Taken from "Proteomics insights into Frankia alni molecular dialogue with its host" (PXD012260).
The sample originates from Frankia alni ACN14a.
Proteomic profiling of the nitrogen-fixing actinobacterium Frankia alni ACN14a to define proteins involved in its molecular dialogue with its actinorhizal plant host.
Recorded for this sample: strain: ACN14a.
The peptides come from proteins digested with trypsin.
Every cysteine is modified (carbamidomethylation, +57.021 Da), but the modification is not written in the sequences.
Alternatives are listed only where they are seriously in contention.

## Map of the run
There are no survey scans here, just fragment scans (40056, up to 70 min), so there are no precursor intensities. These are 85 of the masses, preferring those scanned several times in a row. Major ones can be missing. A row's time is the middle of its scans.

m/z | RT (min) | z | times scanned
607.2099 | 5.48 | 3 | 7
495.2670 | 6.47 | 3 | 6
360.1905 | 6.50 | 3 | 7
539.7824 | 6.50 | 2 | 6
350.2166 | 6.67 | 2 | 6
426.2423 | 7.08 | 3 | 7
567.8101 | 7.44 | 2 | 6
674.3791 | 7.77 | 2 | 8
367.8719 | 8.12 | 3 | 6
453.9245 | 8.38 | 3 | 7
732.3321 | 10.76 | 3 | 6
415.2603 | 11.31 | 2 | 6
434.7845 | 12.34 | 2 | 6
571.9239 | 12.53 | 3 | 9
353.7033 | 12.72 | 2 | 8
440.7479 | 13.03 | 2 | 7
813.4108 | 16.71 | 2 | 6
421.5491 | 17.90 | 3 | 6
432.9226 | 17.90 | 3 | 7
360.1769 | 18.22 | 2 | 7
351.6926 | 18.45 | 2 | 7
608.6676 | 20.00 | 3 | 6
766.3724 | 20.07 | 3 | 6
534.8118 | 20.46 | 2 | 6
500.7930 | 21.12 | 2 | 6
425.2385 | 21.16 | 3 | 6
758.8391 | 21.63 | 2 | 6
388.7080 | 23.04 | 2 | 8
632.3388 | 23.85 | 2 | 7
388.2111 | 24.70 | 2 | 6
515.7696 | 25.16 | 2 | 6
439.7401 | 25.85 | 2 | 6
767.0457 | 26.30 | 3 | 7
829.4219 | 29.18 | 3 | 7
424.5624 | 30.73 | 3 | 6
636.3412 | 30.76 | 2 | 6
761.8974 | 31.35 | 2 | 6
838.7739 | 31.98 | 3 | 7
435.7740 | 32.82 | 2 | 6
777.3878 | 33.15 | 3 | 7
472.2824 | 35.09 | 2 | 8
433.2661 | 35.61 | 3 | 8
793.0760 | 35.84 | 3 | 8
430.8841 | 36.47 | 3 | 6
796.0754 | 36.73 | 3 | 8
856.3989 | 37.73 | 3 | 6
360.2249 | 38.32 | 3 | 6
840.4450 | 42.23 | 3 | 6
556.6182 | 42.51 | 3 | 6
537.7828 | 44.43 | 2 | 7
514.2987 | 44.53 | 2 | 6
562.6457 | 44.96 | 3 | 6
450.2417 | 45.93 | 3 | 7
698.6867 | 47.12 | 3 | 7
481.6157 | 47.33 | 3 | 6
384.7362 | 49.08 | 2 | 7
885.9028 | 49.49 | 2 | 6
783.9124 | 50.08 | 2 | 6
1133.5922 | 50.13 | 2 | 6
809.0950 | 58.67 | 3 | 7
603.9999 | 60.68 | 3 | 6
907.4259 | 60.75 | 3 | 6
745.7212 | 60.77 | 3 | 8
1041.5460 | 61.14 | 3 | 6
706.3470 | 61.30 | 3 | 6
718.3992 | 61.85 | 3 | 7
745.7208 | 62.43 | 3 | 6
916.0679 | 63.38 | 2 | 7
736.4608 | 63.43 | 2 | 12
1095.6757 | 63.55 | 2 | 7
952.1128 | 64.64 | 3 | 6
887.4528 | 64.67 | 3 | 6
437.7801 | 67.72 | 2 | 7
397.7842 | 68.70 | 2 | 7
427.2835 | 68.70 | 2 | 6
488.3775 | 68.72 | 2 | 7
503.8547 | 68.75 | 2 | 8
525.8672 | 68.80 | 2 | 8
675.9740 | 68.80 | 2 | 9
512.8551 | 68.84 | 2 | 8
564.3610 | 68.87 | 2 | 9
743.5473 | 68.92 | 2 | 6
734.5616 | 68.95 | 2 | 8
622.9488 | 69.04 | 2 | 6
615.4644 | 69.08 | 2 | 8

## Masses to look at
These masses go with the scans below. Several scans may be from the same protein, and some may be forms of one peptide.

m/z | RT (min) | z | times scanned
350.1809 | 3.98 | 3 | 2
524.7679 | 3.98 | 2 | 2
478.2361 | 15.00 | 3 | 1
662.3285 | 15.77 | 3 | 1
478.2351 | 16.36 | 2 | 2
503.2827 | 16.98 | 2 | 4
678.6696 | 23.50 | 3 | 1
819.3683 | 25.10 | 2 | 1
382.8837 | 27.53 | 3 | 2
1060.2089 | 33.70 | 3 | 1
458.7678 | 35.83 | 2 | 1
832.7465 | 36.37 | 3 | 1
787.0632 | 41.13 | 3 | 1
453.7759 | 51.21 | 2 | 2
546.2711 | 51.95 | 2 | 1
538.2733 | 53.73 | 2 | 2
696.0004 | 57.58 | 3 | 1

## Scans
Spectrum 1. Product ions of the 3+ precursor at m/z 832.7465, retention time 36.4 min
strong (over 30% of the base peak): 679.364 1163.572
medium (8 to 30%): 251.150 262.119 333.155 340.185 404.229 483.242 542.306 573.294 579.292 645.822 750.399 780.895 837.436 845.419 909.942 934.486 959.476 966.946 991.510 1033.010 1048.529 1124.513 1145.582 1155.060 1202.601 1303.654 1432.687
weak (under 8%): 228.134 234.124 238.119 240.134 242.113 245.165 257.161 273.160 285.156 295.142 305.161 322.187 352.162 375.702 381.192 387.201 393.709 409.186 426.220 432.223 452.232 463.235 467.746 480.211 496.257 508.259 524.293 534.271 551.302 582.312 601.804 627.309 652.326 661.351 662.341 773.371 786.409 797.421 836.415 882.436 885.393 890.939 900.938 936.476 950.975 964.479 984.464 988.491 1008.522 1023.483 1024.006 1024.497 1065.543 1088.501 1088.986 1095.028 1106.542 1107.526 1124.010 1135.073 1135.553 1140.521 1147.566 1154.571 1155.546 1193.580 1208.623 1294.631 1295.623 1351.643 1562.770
Suggested sequence: AVGGFFVEEKETGPGGPSAPVGGGRH
Match confidence: 99%
Protein: Cytochrome bc1 complex cytochrome b subunit (qcrB, Q0RFJ4)
Peak annotations: [(228.13, "b3"), (242.11, "internal-GPS"), (257.16, "a4"), (262.12, "internal-GGF"), (285.16, "b4"), (295.14, "internal-FF"), (340.19, "y7^2+"), (352.16, "internal-GFF"), (375.70, "y8^2+"), (404.23, "a5"), (409.19, "internal-GGFF"), (426.22, "y4"), (432.22, "b5"), (467.75, "y10^2+"), (483.24, "y5"), (496.26, "y11^2+"), (524.29, "internal-PVGGGR"), (551.30, "a6"), (573.29, "y13^2+"), (579.29, "b6"), (582.31, "y6"), (601.80, "y14^2+"), (652.33, "y15^2+"), (662.34, "y7-NH3"), (679.36, "y7"), (750.40, "y8"), (773.37, "b16-NH3^2+"), (780.90, "y17^2+"), (836.42, "y18-H2O^2+"), (837.44, "y9"), (845.42, "y18^2+"), (909.94, "y19^2+"), (934.49, "y10"), (959.48, "y20^2+"), (991.51, "y11"), (1024.01, "y21-H2O^2+"), (1024.50, "y21-NH3^2+"), (1033.01, "y21^2+"), (1048.53, "y12"), (1106.54, "y22^2+"), (1145.58, "y13"), (1154.57, "y24-H2O^2+"), (1155.06, "y24-NH3^2+"), (1163.57, "y24^2+"), (1193.58, "b11"), (1202.60, "y14"), (1294.63, "b12"), (1303.65, "y15"), (1351.64, "b13"), (1432.69, "y16")]

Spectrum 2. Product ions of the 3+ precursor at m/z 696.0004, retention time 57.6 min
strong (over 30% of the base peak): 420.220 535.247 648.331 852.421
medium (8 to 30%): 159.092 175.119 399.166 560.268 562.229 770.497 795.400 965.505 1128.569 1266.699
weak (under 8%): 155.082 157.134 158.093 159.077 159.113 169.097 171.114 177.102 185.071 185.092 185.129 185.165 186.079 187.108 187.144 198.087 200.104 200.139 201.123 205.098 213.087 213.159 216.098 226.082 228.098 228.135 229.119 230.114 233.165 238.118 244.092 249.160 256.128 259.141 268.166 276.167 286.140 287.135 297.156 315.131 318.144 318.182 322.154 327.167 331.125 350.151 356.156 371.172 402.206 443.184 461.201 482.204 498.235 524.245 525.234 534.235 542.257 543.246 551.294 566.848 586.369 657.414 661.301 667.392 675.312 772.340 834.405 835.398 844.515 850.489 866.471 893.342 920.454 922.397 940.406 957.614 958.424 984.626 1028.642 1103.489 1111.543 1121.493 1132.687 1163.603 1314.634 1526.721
Suggested sequence: VSSASQPDWYIGFLDGSTR
Match confidence: 99%
Protein: Cytochrome bc1 complex cytochrome b subunit (qcrB, Q0RFJ4)
Peak annotations: [(158.09, "y1-NH3"), (159.08, "internal-SA"), (159.09, "immonium W"), (159.11, "a2"), (169.10, "b2-H2O"), (171.11, "internal-IG"), (175.12, "y1"), (177.10, "internal-GF-CO"), (185.09, "internal-PD-CO"), (187.11, "b2"), (198.09, "internal-SQ-H2O"), (201.12, "internal-LD-CO"), (205.10, "internal-GF"), (213.09, "internal-PD"), (216.10, "internal-SQ"), (229.12, "internal-LD"), (256.13, "b3-H2O"), (259.14, "y2-NH3"), (276.17, "y2"), (286.14, "internal-LDG"), (287.14, "internal-ASQ"), (318.18, "internal-IGF"), (322.15, "internal-WY-CO"), (327.17, "b4-H2O"), (350.15, "internal-WY"), (399.17, "internal-PDW"), (402.21, "y4-H2O"), (420.22, "y4"), (535.25, "y5"), (542.26, "b6-H2O"), (543.25, "b6-NH3"), (560.27, "b6"), (562.23, "internal-PDWY"), (648.33, "y6"), (675.31, "internal-PDWYI"), (772.34, "b8"), (795.40, "y7"), (834.41, "y8-H2O"), (835.40, "y8-NH3"), (852.42, "y8"), (958.42, "b9"), (965.51, "y9"), (1103.49, "b10-H2O"), (1111.54, "y10-NH3"), (1121.49, "b10"), (1128.57, "y10"), (1526.72, "y13")]

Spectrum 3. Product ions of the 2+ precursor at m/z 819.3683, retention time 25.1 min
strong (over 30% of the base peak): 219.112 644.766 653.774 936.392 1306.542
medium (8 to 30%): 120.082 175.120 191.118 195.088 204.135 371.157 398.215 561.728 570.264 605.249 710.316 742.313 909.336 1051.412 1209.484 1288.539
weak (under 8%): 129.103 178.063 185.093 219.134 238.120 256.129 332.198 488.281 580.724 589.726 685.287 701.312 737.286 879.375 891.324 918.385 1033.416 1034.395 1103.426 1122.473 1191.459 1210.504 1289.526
Suggested sequence: FALPSAN[+0.9840]GHGDGDGHGK
Match confidence: 99%
Protein: Cytochrome bc1 complex cytochrome b subunit (qcrB, Q0RFJ4)
Peak annotations: [(120.08, "immonium F"), (129.10, "y1-H2O"), (185.09, "internal-PS"), (191.12, "a2"), (195.09, "internal-GH"), (204.14, "y2"), (219.11, "b2"), (238.12, "internal-PSA-H2O"), (256.13, "internal-PSA"), (332.20, "b3"), (371.16, "internal-PSAN[+0.9840]"), (398.22, "y4"), (561.73, "y12^2+"), (570.26, "y6"), (605.25, "y13^2+"), (644.77, "y14-H2O^2+"), (653.77, "y14^2+"), (685.29, "y7"), (701.31, "y15-H2O^2+"), (710.32, "y15^2+"), (742.31, "y8"), (879.38, "y9"), (918.39, "y10-H2O"), (936.39, "y10"), (1033.42, "y11-H2O"), (1034.40, "y11-NH3"), (1051.41, "y11"), (1209.48, "y13"), (1288.54, "y14-H2O"), (1289.53, "y14-NH3"), (1306.54, "y14")]

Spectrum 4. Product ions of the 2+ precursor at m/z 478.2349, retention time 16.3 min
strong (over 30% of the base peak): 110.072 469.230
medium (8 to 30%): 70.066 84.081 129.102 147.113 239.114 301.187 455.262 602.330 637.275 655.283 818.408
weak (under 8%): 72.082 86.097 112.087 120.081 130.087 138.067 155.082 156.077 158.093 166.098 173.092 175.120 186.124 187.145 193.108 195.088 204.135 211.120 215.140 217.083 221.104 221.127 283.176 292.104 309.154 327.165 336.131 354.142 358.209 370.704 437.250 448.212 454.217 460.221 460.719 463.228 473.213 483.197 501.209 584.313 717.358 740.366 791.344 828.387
Suggested sequence: HTDFPGPGK
Match confidence: 99%
Protein: Cytochrome bc1 complex cytochrome b subunit (qcrB, Q0RFJ4)
Peak annotations: [(70.07, "immonium P"), (84.08, "immonium K-NH3"), (110.07, "immonium H"), (120.08, "immonium F"), (129.10, "y1-H2O"), (130.09, "y1-NH3"), (147.11, "y1"), (155.08, "internal-PG"), (186.12, "y2-H2O"), (204.14, "y2"), (211.12, "a2"), (217.08, "internal-TD"), (221.10, "b2-H2O"), (239.11, "b2"), (283.18, "y3-H2O"), (301.19, "y3"), (309.15, "internal-PGPG"), (336.13, "b3-H2O"), (354.14, "b3"), (358.21, "y4"), (455.26, "y5"), (469.23, "precursor-H2O^2+"), (473.21, "a4"), (483.20, "b4-H2O"), (501.21, "b4"), (602.33, "y6"), (637.28, "b6-H2O"), (655.28, "b6"), (717.36, "y7"), (791.34, "b8-H2O"), (818.41, "y8")]

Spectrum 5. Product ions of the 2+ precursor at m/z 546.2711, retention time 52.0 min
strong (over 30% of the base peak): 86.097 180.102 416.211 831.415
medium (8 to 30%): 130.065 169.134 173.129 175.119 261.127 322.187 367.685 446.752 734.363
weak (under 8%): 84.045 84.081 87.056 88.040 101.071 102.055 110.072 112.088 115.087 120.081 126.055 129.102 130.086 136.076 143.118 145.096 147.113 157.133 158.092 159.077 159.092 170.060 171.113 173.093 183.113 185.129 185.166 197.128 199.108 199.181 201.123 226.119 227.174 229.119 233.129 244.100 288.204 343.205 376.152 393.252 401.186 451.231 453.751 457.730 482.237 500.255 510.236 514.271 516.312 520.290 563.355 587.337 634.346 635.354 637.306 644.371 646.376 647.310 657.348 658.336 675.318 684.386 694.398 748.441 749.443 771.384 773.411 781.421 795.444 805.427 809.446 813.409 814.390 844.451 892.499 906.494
Suggested sequence: LM[+15.9949]PPWEFR
Match confidence: 99%
Protein: Cytochrome bc1 complex cytochrome b subunit (qcrB, Q0RFJ4)
Peak annotations: [(84.05, "immonium E-H2O"), (86.10, "immonium L/I"), (102.06, "immonium E"), (112.09, "immonium R-NH3"), (120.08, "immonium F"), (158.09, "y1-NH3"), (159.09, "immonium W"), (175.12, "y1"), (197.13, "b2-CH4SO"), (233.13, "a2"), (261.13, "b2"), (322.19, "y2"), (367.69, "y5^2+"), (416.21, "y6^2+"), (451.23, "y3"), (510.24, "internal-PPWE"), (514.27, "precursor-CH4SO^2+"), (637.31, "y4"), (734.36, "y5"), (813.41, "y6-H2O"), (814.39, "y6-NH3"), (831.42, "y6")]

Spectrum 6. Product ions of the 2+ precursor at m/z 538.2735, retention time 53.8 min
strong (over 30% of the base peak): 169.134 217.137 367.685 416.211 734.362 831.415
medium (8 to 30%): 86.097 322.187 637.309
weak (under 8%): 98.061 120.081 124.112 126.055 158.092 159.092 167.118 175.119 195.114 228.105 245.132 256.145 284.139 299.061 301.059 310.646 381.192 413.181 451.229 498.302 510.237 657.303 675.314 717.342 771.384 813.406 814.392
Against scan 5, the neutral mass is about 16.00 Da lighter. The peaks in common include that scan's y1, y2, y3, y4, y5, y5^2+, y6 and y6^2+. Shifted by that mass: scan 5's b2 to 245.13.
Suggested sequence: LMPPWEFR
Match confidence: 99%
Protein: Cytochrome bc1 complex cytochrome b subunit (qcrB, Q0RFJ4)
Peak annotations: [(86.10, "immonium L/I"), (120.08, "immonium F"), (158.09, "y1-NH3"), (159.09, "immonium W"), (167.12, "internal-PP-CO"), (175.12, "y1"), (195.11, "internal-PP"), (217.14, "a2"), (245.13, "b2"), (256.15, "internal-PW-CO"), (284.14, "internal-PW"), (310.65, "y4-NH3^2+"), (322.19, "y2"), (367.69, "y5^2+"), (381.19, "internal-PPW"), (413.18, "internal-PWE"), (416.21, "y6^2+"), (451.23, "y3"), (510.24, "internal-PPWE"), (637.31, "y4"), (657.30, "internal-PPWEF"), (717.34, "y5-NH3"), (734.36, "y5"), (813.41, "y6-H2O"), (814.39, "y6-NH3"), (831.42, "y6")]

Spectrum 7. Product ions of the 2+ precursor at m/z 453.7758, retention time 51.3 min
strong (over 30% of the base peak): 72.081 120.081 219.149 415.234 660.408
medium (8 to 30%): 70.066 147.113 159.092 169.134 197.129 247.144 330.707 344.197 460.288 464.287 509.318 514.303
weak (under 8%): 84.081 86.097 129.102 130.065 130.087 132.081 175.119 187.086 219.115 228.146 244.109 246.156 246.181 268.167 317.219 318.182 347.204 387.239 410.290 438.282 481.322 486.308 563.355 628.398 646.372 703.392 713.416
Suggested sequence: VFPVFAVK
Match confidence: 99%
Protein: Cytochrome bc1 complex cytochrome b subunit (qcrB, Q0RFJ4)
Peak annotations: [(70.07, "immonium P"), (72.08, "immonium V"), (84.08, "immonium K-NH3"), (120.08, "immonium F"), (129.10, "y1-H2O"), (130.09, "y1-NH3"), (147.11, "y1"), (169.13, "internal-PV-CO"), (197.13, "internal-PV"), (219.12, "internal-FA"), (219.15, "a2"), (246.18, "y2"), (247.14, "b2"), (317.22, "y3"), (318.18, "internal-VFA"), (330.71, "y6^2+"), (344.20, "b3"), (415.23, "internal-PVFA"), (464.29, "y4"), (514.30, "internal-PVFAV"), (563.36, "y5"), (660.41, "y6")]

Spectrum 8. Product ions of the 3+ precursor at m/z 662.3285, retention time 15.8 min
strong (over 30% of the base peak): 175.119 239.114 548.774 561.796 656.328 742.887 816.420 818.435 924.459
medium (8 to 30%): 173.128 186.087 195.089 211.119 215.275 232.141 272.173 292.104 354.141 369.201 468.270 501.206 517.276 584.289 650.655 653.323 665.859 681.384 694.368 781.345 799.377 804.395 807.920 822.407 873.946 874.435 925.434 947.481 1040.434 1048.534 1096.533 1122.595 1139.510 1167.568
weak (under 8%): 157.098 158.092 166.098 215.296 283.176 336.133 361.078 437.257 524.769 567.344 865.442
Compared with scan 4, the neutral mass is about 1029.51 Da heavier. The peaks in common include scan 4's b2, b3 and b4.
Suggested sequence: HTDFPGPGKTEHNVVGHR
Match confidence: 99%
Protein: Cytochrome bc1 complex cytochrome b subunit (qcrB, Q0RFJ4)
Peak annotations: [(157.10, "internal-VG"), (158.09, "y1-NH3"), (175.12, "y1"), (195.09, "internal-GH"), (211.12, "a2"), (239.11, "b2"), (283.18, "internal-PGK"), (336.13, "b3-H2O"), (354.14, "b3"), (369.20, "y3"), (468.27, "y4"), (501.21, "b4"), (524.77, "y9^2+"), (567.34, "y5"), (656.33, "precursor-H2O^3+"), (665.86, "y12^2+"), (681.38, "y6"), (694.37, "y13^2+"), (742.89, "y14^2+"), (807.92, "y15-NH3^2+"), (816.42, "y15^2+"), (818.44, "y7"), (873.95, "y16^2+"), (924.46, "y17^2+"), (947.48, "y8"), (1048.53, "y9")]

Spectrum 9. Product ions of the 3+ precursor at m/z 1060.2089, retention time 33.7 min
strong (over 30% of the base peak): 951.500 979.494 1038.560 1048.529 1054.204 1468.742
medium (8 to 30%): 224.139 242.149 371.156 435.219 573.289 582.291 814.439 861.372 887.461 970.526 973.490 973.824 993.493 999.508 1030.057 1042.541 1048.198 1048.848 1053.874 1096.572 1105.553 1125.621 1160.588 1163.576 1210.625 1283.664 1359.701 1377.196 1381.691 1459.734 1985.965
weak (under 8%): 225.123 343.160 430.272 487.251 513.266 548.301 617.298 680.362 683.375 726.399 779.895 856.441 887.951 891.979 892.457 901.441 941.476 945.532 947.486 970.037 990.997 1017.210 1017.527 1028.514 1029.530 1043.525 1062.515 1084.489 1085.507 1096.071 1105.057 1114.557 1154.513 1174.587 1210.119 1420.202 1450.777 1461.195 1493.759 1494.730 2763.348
Suggested sequence: QLPSGEFVEDHRPKPTPVPDHPLVTNDR via the M+1 peak
Match confidence: 90%
Protein: Cytochrome bc1 complex cytochrome b subunit (qcrB, Q0RFJ4)
Peak annotations: [(224.14, "b2-H2O"), (225.12, "b2-NH3"), (242.15, "b2"), (371.16, "internal-PSGE"), (573.29, "y10-H2O^2+"), (582.29, "y10^2+"), (680.36, "y12^2+"), (814.44, "y7"), (891.98, "y16^2+"), (901.44, "b16-NH3^2+"), (951.50, "y8"), (970.04, "y17^2+"), (979.49, "y26^3+"), (999.51, "b18-NH3^2+"), (1030.06, "y18-NH3^2+"), (1038.56, "y18^2+"), (1048.53, "y9-H2O"), (1053.87, "precursor-H2O^3+"), (1054.20, "precursor-NH3^3+"), (1084.49, "b10-H2O"), (1096.07, "y19^2+"), (1096.57, "y19^2+ isotope"), (1105.06, "b20-H2O^2+"), (1105.55, "b20-NH3^2+"), (1160.59, "y20^2+"), (1163.58, "y10"), (1210.12, "y21^2+"), (1210.63, "y21^2+ isotope"), (1283.66, "y22^2+"), (1359.70, "y12"), (1420.20, "y25^2+"), (1459.73, "y26-H2O^2+"), (1468.74, "y26^2+"), (1493.76, "b27-NH3^2+")]

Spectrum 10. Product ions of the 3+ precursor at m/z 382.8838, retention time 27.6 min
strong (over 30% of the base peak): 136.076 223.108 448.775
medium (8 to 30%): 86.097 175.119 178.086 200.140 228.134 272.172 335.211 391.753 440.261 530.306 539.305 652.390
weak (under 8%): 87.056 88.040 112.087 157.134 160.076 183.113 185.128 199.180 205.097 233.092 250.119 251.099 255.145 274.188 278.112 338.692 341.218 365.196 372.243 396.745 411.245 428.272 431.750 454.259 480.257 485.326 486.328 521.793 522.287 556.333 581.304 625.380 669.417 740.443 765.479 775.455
Suggested sequence: SYNLLQRPR
Match confidence: 99%
Protein: Cytochrome bc1 complex cytochrome b subunit (qcrB, Q0RFJ4)
Peak annotations: [(86.10, "immonium L/I"), (87.06, "immonium N"), (112.09, "immonium R-NH3"), (136.08, "immonium Y"), (175.12, "y1"), (200.14, "internal-NL-CO"), (223.11, "a2"), (228.13, "internal-NL"), (233.09, "b2-H2O"), (250.12, "internal-YN-CO"), (255.15, "y2-NH3"), (272.17, "y2"), (278.11, "internal-YN"), (335.21, "y5^2+"), (341.22, "internal-NLL"), (391.75, "y6^2+"), (411.25, "y3-NH3"), (428.27, "y3"), (440.26, "y7-NH3^2+"), (448.78, "y7^2+"), (521.79, "y8-NH3^2+"), (530.31, "y8^2+"), (539.31, "y4-NH3"), (556.33, "y4"), (652.39, "y5-NH3"), (669.42, "y5"), (765.48, "y6-NH3")]

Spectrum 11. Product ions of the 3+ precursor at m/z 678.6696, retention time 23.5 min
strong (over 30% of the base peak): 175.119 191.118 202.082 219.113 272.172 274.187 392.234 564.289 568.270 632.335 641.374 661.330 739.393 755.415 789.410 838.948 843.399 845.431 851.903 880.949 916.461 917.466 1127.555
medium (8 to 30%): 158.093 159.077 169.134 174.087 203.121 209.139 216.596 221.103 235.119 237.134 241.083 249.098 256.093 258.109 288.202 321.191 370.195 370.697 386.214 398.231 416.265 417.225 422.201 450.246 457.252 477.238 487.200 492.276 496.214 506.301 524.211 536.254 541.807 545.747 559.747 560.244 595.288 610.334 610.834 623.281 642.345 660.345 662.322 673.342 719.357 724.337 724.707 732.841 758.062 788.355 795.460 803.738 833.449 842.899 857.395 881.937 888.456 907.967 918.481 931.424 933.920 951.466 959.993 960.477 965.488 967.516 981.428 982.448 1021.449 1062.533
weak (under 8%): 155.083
Suggested sequence: NSAAYWRGDEKNPQLQR via the M+1 peak
Match confidence: 90%
Protein: Threonine--tRNA ligase (thrS, Q0RTX6)
Peak annotations: [(158.09, "y1-NH3"), (174.09, "a2"), (175.12, "y1"), (202.08, "b2"), (256.09, "b3-NH3"), (321.19, "y5^2+"), (416.27, "y3"), (564.29, "y9^2+"), (641.37, "y5"), (755.42, "y6"), (845.43, "y13^2+"), (857.40, "b15-NH3^2+"), (880.95, "y14^2+"), (907.97, "y15-NH3^2+"), (916.46, "y15^2+"), (951.47, "y16-NH3^2+"), (959.99, "y16^2+"), (1021.45, "b9")]

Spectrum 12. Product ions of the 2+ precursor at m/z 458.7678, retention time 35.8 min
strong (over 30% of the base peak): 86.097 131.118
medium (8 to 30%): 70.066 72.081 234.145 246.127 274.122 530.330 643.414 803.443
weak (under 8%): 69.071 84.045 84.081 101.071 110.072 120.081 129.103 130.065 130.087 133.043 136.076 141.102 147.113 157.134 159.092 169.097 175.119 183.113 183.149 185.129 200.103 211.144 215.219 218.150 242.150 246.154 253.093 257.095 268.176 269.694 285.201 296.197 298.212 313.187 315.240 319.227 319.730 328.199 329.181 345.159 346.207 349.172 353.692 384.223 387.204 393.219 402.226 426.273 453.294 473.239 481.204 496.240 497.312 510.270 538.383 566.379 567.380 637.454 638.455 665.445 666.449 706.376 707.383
Suggested sequence: ICLALQAK
Match confidence: 99%
Protein: Cytochrome bc1 complex cytochrome b subunit (qcrB, Q0RFJ4)
Peak annotations: [(84.05, "immonium Q-NH3"), (84.08, "immonium K-NH3"), (86.10, "immonium L/I"), (101.07, "immonium Q"), (129.10, "y1-H2O"), (130.09, "y1-NH3"), (133.04, "immonium C(cam)"), (147.11, "y1"), (157.13, "internal-LA-CO"), (185.13, "internal-LA"), (200.10, "internal-QA"), (218.15, "y2"), (242.15, "internal-LQ"), (246.13, "a2"), (274.12, "b2"), (298.21, "internal-LAL"), (313.19, "internal-ALQ"), (328.20, "y3-H2O"), (329.18, "y3-NH3"), (345.16, "internal-CLA"), (346.21, "y3"), (384.22, "internal-ALQA"), (387.20, "b3"), (402.23, "y7^2+"), (426.27, "internal-LALQ"), (530.33, "y5"), (643.41, "y6"), (803.44, "y7")]
Another precursor seems to contribute: KRPALVPLFDSK (3+), giving y2 234.15, b2 285.20, y3 349.17, b4 453.29, y4 496.24, b5 566.38, b6 665.45, y6 706.38

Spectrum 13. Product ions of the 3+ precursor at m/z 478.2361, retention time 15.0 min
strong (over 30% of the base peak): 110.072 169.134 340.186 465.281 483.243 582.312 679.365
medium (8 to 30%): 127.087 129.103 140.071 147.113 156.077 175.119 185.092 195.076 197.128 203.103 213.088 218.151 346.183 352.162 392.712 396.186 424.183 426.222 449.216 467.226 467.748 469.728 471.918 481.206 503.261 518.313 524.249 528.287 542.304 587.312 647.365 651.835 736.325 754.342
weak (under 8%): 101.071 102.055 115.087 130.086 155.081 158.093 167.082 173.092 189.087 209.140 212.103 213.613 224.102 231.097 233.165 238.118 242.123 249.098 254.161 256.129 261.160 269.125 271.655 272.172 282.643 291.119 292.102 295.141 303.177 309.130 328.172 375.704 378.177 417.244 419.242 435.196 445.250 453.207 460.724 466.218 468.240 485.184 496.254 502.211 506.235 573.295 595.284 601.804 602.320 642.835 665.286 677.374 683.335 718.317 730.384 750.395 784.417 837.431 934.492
Against scan 1, this peptide measures about 1063.53 Da lighter. Recurring here: that scan's y8, y8^2+, y9, y10, y10^2+, y11^2+, y13^2+ and y14^2+. Moved by the same mass: that scan's b12 to 231.10 (b2 here).
Suggested sequence: ETGPGGPSAPVGGGRH
Match confidence: 99%
Protein: Cytochrome bc1 complex cytochrome b subunit (qcrB, Q0RFJ4)
Peak annotations: [(102.06, "a1"), (110.07, "immonium H"), (127.09, "internal-GP-CO"), (155.08, "internal-GP"), (156.08, "y1"), (167.08, "internal-PS-H2O"), (169.13, "internal-PV-CO"), (185.09, "internal-PS"), (197.13, "internal-PV"), (203.10, "a2"), (212.10, "internal-GPG"), (213.09, "b2-H2O"), (213.61, "y4^2+"), (231.10, "b2"), (238.12, "internal-TGP-H2O"), (242.12, "y5^2+"), (256.13, "internal-TGP"), (269.13, "internal-GPGG"), (328.17, "internal-GGGR"), (340.19, "y7^2+"), (375.70, "y8^2+"), (396.19, "internal-PGGPS"), (424.18, "b5-H2O"), (426.22, "y4"), (466.22, "y5-NH3"), (467.23, "internal-PGGPSA"), (467.75, "y10^2+"), (481.21, "b6-H2O"), (483.24, "y5"), (496.25, "y11^2+"), (573.30, "y13^2+"), (582.31, "y6"), (601.80, "y14^2+"), (665.29, "b8-H2O"), (679.37, "y7"), (736.33, "b9-H2O"), (750.40, "y8"), (754.34, "b9"), (837.43, "y9"), (934.49, "y10")]
Another precursor seems to contribute: GNHEVMIR (2+), giving y1 175.12, b3 309.13, y3 419.24, y4 518.31, y6 784.42

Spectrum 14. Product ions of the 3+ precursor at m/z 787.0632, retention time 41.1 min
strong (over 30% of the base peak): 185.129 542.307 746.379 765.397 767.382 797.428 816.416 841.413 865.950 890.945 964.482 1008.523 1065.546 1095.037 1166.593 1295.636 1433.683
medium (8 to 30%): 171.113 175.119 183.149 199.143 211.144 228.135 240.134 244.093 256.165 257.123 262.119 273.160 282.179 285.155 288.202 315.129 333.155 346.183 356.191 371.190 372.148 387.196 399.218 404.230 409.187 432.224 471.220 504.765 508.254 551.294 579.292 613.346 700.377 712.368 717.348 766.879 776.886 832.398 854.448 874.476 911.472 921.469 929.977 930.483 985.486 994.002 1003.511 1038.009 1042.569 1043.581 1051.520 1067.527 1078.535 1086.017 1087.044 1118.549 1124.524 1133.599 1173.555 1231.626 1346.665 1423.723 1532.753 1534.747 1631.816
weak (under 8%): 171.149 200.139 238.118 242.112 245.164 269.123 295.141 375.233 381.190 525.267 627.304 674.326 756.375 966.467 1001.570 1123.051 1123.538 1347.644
Compared with scan 1, the neutral mass is about 137.05 Da lighter. Shared peaks include scan 1's b3, b4, b5 and b6. Moved by the same mass: scan 1's y5 to 346.18 (y4 here), y7 to 542.31 (y6 here), y8 to 613.35 (y7 here), y9 to 700.38 (y8 here), y10 to 797.43 (y9 here).
Suggested sequence: AVGGFFVEEKETGPGGPSAPVGGGR
Match confidence: 99%
Protein: Cytochrome bc1 complex cytochrome b subunit (qcrB, Q0RFJ4)
Peak annotations: [(171.11, "b2"), (175.12, "y1"), (200.14, "a3"), (228.14, "b3"), (242.11, "internal-GPS"), (262.12, "internal-GGF"), (269.12, "internal-GPGG"), (285.16, "b4"), (346.18, "y4"), (399.22, "y9^2+"), (404.23, "a5"), (409.19, "internal-GGFF"), (432.22, "b5"), (504.77, "y12^2+"), (542.31, "y6"), (551.29, "a6"), (579.29, "b6"), (613.35, "y7"), (700.38, "y8"), (712.37, "y16^2+"), (776.89, "y17^2+"), (797.43, "y9"), (832.40, "y18-H2O^2+"), (841.41, "y18^2+"), (854.45, "y10"), (890.95, "y19^2+"), (911.47, "y11"), (964.48, "y20^2+"), (1008.52, "y12"), (1038.01, "y21^2+"), (1065.55, "y13"), (1095.04, "y23^2+"), (1166.59, "y14"), (1295.64, "y15"), (1423.72, "y16")]

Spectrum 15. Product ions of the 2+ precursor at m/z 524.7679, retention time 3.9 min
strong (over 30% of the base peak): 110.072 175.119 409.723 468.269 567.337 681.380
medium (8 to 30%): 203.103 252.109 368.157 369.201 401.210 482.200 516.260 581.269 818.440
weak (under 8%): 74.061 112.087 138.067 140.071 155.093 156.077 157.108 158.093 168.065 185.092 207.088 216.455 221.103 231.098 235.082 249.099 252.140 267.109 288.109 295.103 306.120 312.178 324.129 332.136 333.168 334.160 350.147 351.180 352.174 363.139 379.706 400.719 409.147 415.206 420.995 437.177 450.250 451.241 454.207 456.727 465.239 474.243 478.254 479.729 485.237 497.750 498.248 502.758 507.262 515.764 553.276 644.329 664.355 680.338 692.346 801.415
Against scan 8, the neutral mass is about 936.44 Da lighter. Shared peaks include that scan's y1, y3, y4, y5, y6 and y7.
Suggested sequence: TEHNVVGHR
Match confidence: 99%
Protein: Cytochrome bc1 complex cytochrome b subunit (qcrB, Q0RFJ4)
Peak annotations: [(74.06, "a1"), (110.07, "immonium H"), (112.09, "immonium R-NH3"), (157.11, "y1-H2O"), (158.09, "y1-NH3"), (175.12, "y1"), (203.10, "a2"), (231.10, "b2"), (249.10, "internal-EH-H2O"), (252.11, "internal-HN"), (267.11, "internal-EH"), (312.18, "y2"), (350.15, "b3-H2O"), (351.18, "internal-HNV"), (352.17, "y3-NH3"), (368.16, "b3"), (369.20, "y3"), (401.21, "y7-NH3^2+"), (409.72, "y7^2+"), (450.25, "internal-HNVV"), (451.24, "y4-NH3"), (454.21, "a4"), (465.24, "y8-H2O^2+"), (468.27, "y4"), (474.24, "y8^2+"), (482.20, "b4"), (515.76, "precursor-H2O^2+"), (516.26, "precursor-NH3^2+"), (553.28, "a5"), (567.34, "y5"), (581.27, "b5"), (664.36, "y6-NH3"), (680.34, "b6"), (681.38, "y6"), (801.42, "y7-NH3"), (818.44, "y7")]

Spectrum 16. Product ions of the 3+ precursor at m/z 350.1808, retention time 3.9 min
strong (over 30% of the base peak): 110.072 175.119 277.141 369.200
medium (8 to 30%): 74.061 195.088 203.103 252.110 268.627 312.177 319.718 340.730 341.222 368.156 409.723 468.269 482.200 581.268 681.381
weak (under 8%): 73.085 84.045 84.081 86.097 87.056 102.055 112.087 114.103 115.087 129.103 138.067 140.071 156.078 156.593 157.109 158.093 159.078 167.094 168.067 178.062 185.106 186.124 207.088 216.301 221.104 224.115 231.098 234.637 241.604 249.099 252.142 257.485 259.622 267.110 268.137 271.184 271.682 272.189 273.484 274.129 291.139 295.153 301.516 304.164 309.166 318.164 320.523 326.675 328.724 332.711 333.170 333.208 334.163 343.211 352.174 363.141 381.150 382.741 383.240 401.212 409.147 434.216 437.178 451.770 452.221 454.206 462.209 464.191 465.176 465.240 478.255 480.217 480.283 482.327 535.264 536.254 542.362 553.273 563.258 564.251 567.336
The same neutral mass as scan 15, at another charge and at about the same time. Recurring here: that scan's b5, y1, y2, y3, y4, y5, y6 and y7^2+.
Suggested sequence: TEHNVVGHR
Match confidence: 99%
Protein: Cytochrome bc1 complex cytochrome b subunit (qcrB, Q0RFJ4)
Peak annotations: [(74.06, "a1"), (84.05, "immonium E-H2O"), (87.06, "immonium N"), (102.06, "immonium E"), (110.07, "immonium H"), (112.09, "immonium R-NH3"), (156.59, "y2^2+"), (157.11, "y1-H2O"), (158.09, "y1-NH3"), (167.09, "internal-GH-CO"), (175.12, "y1"), (185.11, "y3^2+"), (195.09, "internal-GH"), (203.10, "a2"), (224.12, "internal-HN-CO"), (231.10, "b2"), (234.64, "y4^2+"), (241.60, "b4^2+"), (249.10, "internal-EH-H2O"), (252.11, "internal-HN"), (267.11, "internal-EH"), (273.48, "y7^3+"), (291.14, "b5^2+"), (295.15, "y2-NH3"), (312.18, "y2"), (352.17, "y3-NH3"), (363.14, "internal-EHN-H2O"), (368.16, "b3"), (369.20, "y3"), (381.15, "internal-EHN"), (401.21, "y7-NH3^2+"), (409.72, "y7^2+"), (454.21, "a4"), (464.19, "b4-H2O"), (465.18, "b4-NH3"), (465.24, "y8-H2O^2+"), (468.27, "y4"), (480.22, "internal-EHNV"), (482.20, "b4"), (553.27, "a5"), (563.26, "b5-H2O"), (567.34, "y5"), (581.27, "b5"), (681.38, "y6")]

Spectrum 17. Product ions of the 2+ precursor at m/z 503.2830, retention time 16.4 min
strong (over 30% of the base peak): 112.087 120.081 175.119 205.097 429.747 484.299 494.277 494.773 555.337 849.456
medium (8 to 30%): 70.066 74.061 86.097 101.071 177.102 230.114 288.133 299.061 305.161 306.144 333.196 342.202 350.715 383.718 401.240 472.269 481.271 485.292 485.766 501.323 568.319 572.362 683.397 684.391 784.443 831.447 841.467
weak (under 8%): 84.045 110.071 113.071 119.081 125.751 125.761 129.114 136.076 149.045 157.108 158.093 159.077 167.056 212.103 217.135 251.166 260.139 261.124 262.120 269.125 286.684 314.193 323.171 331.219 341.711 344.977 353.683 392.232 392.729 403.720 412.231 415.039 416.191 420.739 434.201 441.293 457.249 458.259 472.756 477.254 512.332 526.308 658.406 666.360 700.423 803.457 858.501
Suggested sequence: FGTQAGLRR
Match confidence: 99%
Protein: Cytochrome bc1 complex cytochrome b subunit (qcrB, Q0RFJ4)
Peak annotations: [(74.06, "immonium T"), (84.05, "immonium Q-NH3"), (86.10, "immonium L/I"), (101.07, "immonium Q"), (112.09, "immonium R-NH3"), (120.08, "immonium F"), (129.11, "immonium R"), (157.11, "y1-H2O"), (158.09, "y1-NH3"), (159.08, "internal-GT"), (175.12, "y1"), (177.10, "a2"), (205.10, "b2"), (212.10, "internal-TQ-H2O"), (230.11, "internal-TQ"), (251.17, "y4^2+"), (286.68, "y5^2+"), (288.13, "b3-H2O"), (306.14, "b3"), (314.19, "y2-NH3"), (331.22, "y2"), (342.20, "y6-NH3^2+"), (350.72, "y6^2+"), (392.23, "y7-H2O^2+"), (392.73, "y7-NH3^2+"), (401.24, "y7^2+"), (416.19, "b4-H2O"), (420.74, "y8-H2O^2+"), (429.75, "y8^2+"), (434.20, "b4"), (484.30, "y4-NH3"), (494.28, "precursor-H2O^2+"), (494.77, "precursor-NH3^2+"), (501.32, "y4"), (555.34, "y5-NH3"), (572.36, "y5"), (683.40, "y6-NH3"), (700.42, "y6"), (784.44, "y7-NH3"), (803.46, "a8"), (831.45, "b8"), (841.47, "y8-NH3"), (858.50, "y8")]

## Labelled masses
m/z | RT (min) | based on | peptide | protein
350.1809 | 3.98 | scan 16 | TEHNVVGHR | qcrB
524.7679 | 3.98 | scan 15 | TEHNVVGHR | qcrB
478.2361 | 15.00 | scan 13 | ETGPGGPSAPVGGGRH | qcrB
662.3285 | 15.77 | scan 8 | HTDFPGPGKTEHNVVGHR | qcrB
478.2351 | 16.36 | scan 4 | HTDFPGPGK | qcrB
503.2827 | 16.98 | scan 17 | FGTQAGLRR | qcrB
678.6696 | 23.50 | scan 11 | NSAAYWRGDEKNPQLQR via the M+1 peak | thrS
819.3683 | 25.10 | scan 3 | FALPSAN[+0.9840]GHGDGDGHGK | qcrB
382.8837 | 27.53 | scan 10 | SYNLLQRPR | qcrB
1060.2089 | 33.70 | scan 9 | QLPSGEFVEDHRPKPTPVPDHPLVTNDR via the M+1 peak | qcrB
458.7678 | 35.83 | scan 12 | ICLALQAK | qcrB
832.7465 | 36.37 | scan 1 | AVGGFFVEEKETGPGGPSAPVGGGRH | qcrB
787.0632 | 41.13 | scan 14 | AVGGFFVEEKETGPGGPSAPVGGGR | qcrB
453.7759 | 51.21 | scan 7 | VFPVFAVK | qcrB
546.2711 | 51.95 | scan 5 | LM[+15.9949]PPWEFR | qcrB
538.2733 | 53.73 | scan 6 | LMPPWEFR | qcrB
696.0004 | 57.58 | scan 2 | VSSASQPDWYIGFLDGSTR | qcrB

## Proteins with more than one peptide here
- Scans 1, 2, 3, 4, 5, 6, 7, 8, 9, 10, 12, 13, 14, 15, 16 and 17: 14 peptides of Cytochrome bc1 complex cytochrome b subunit (qcrB, Q0RFJ4). These scans cover residues 27-35, 241-266, 301-327, 367-375, 436-443, 459-503 and 512-537 of its 537 residues.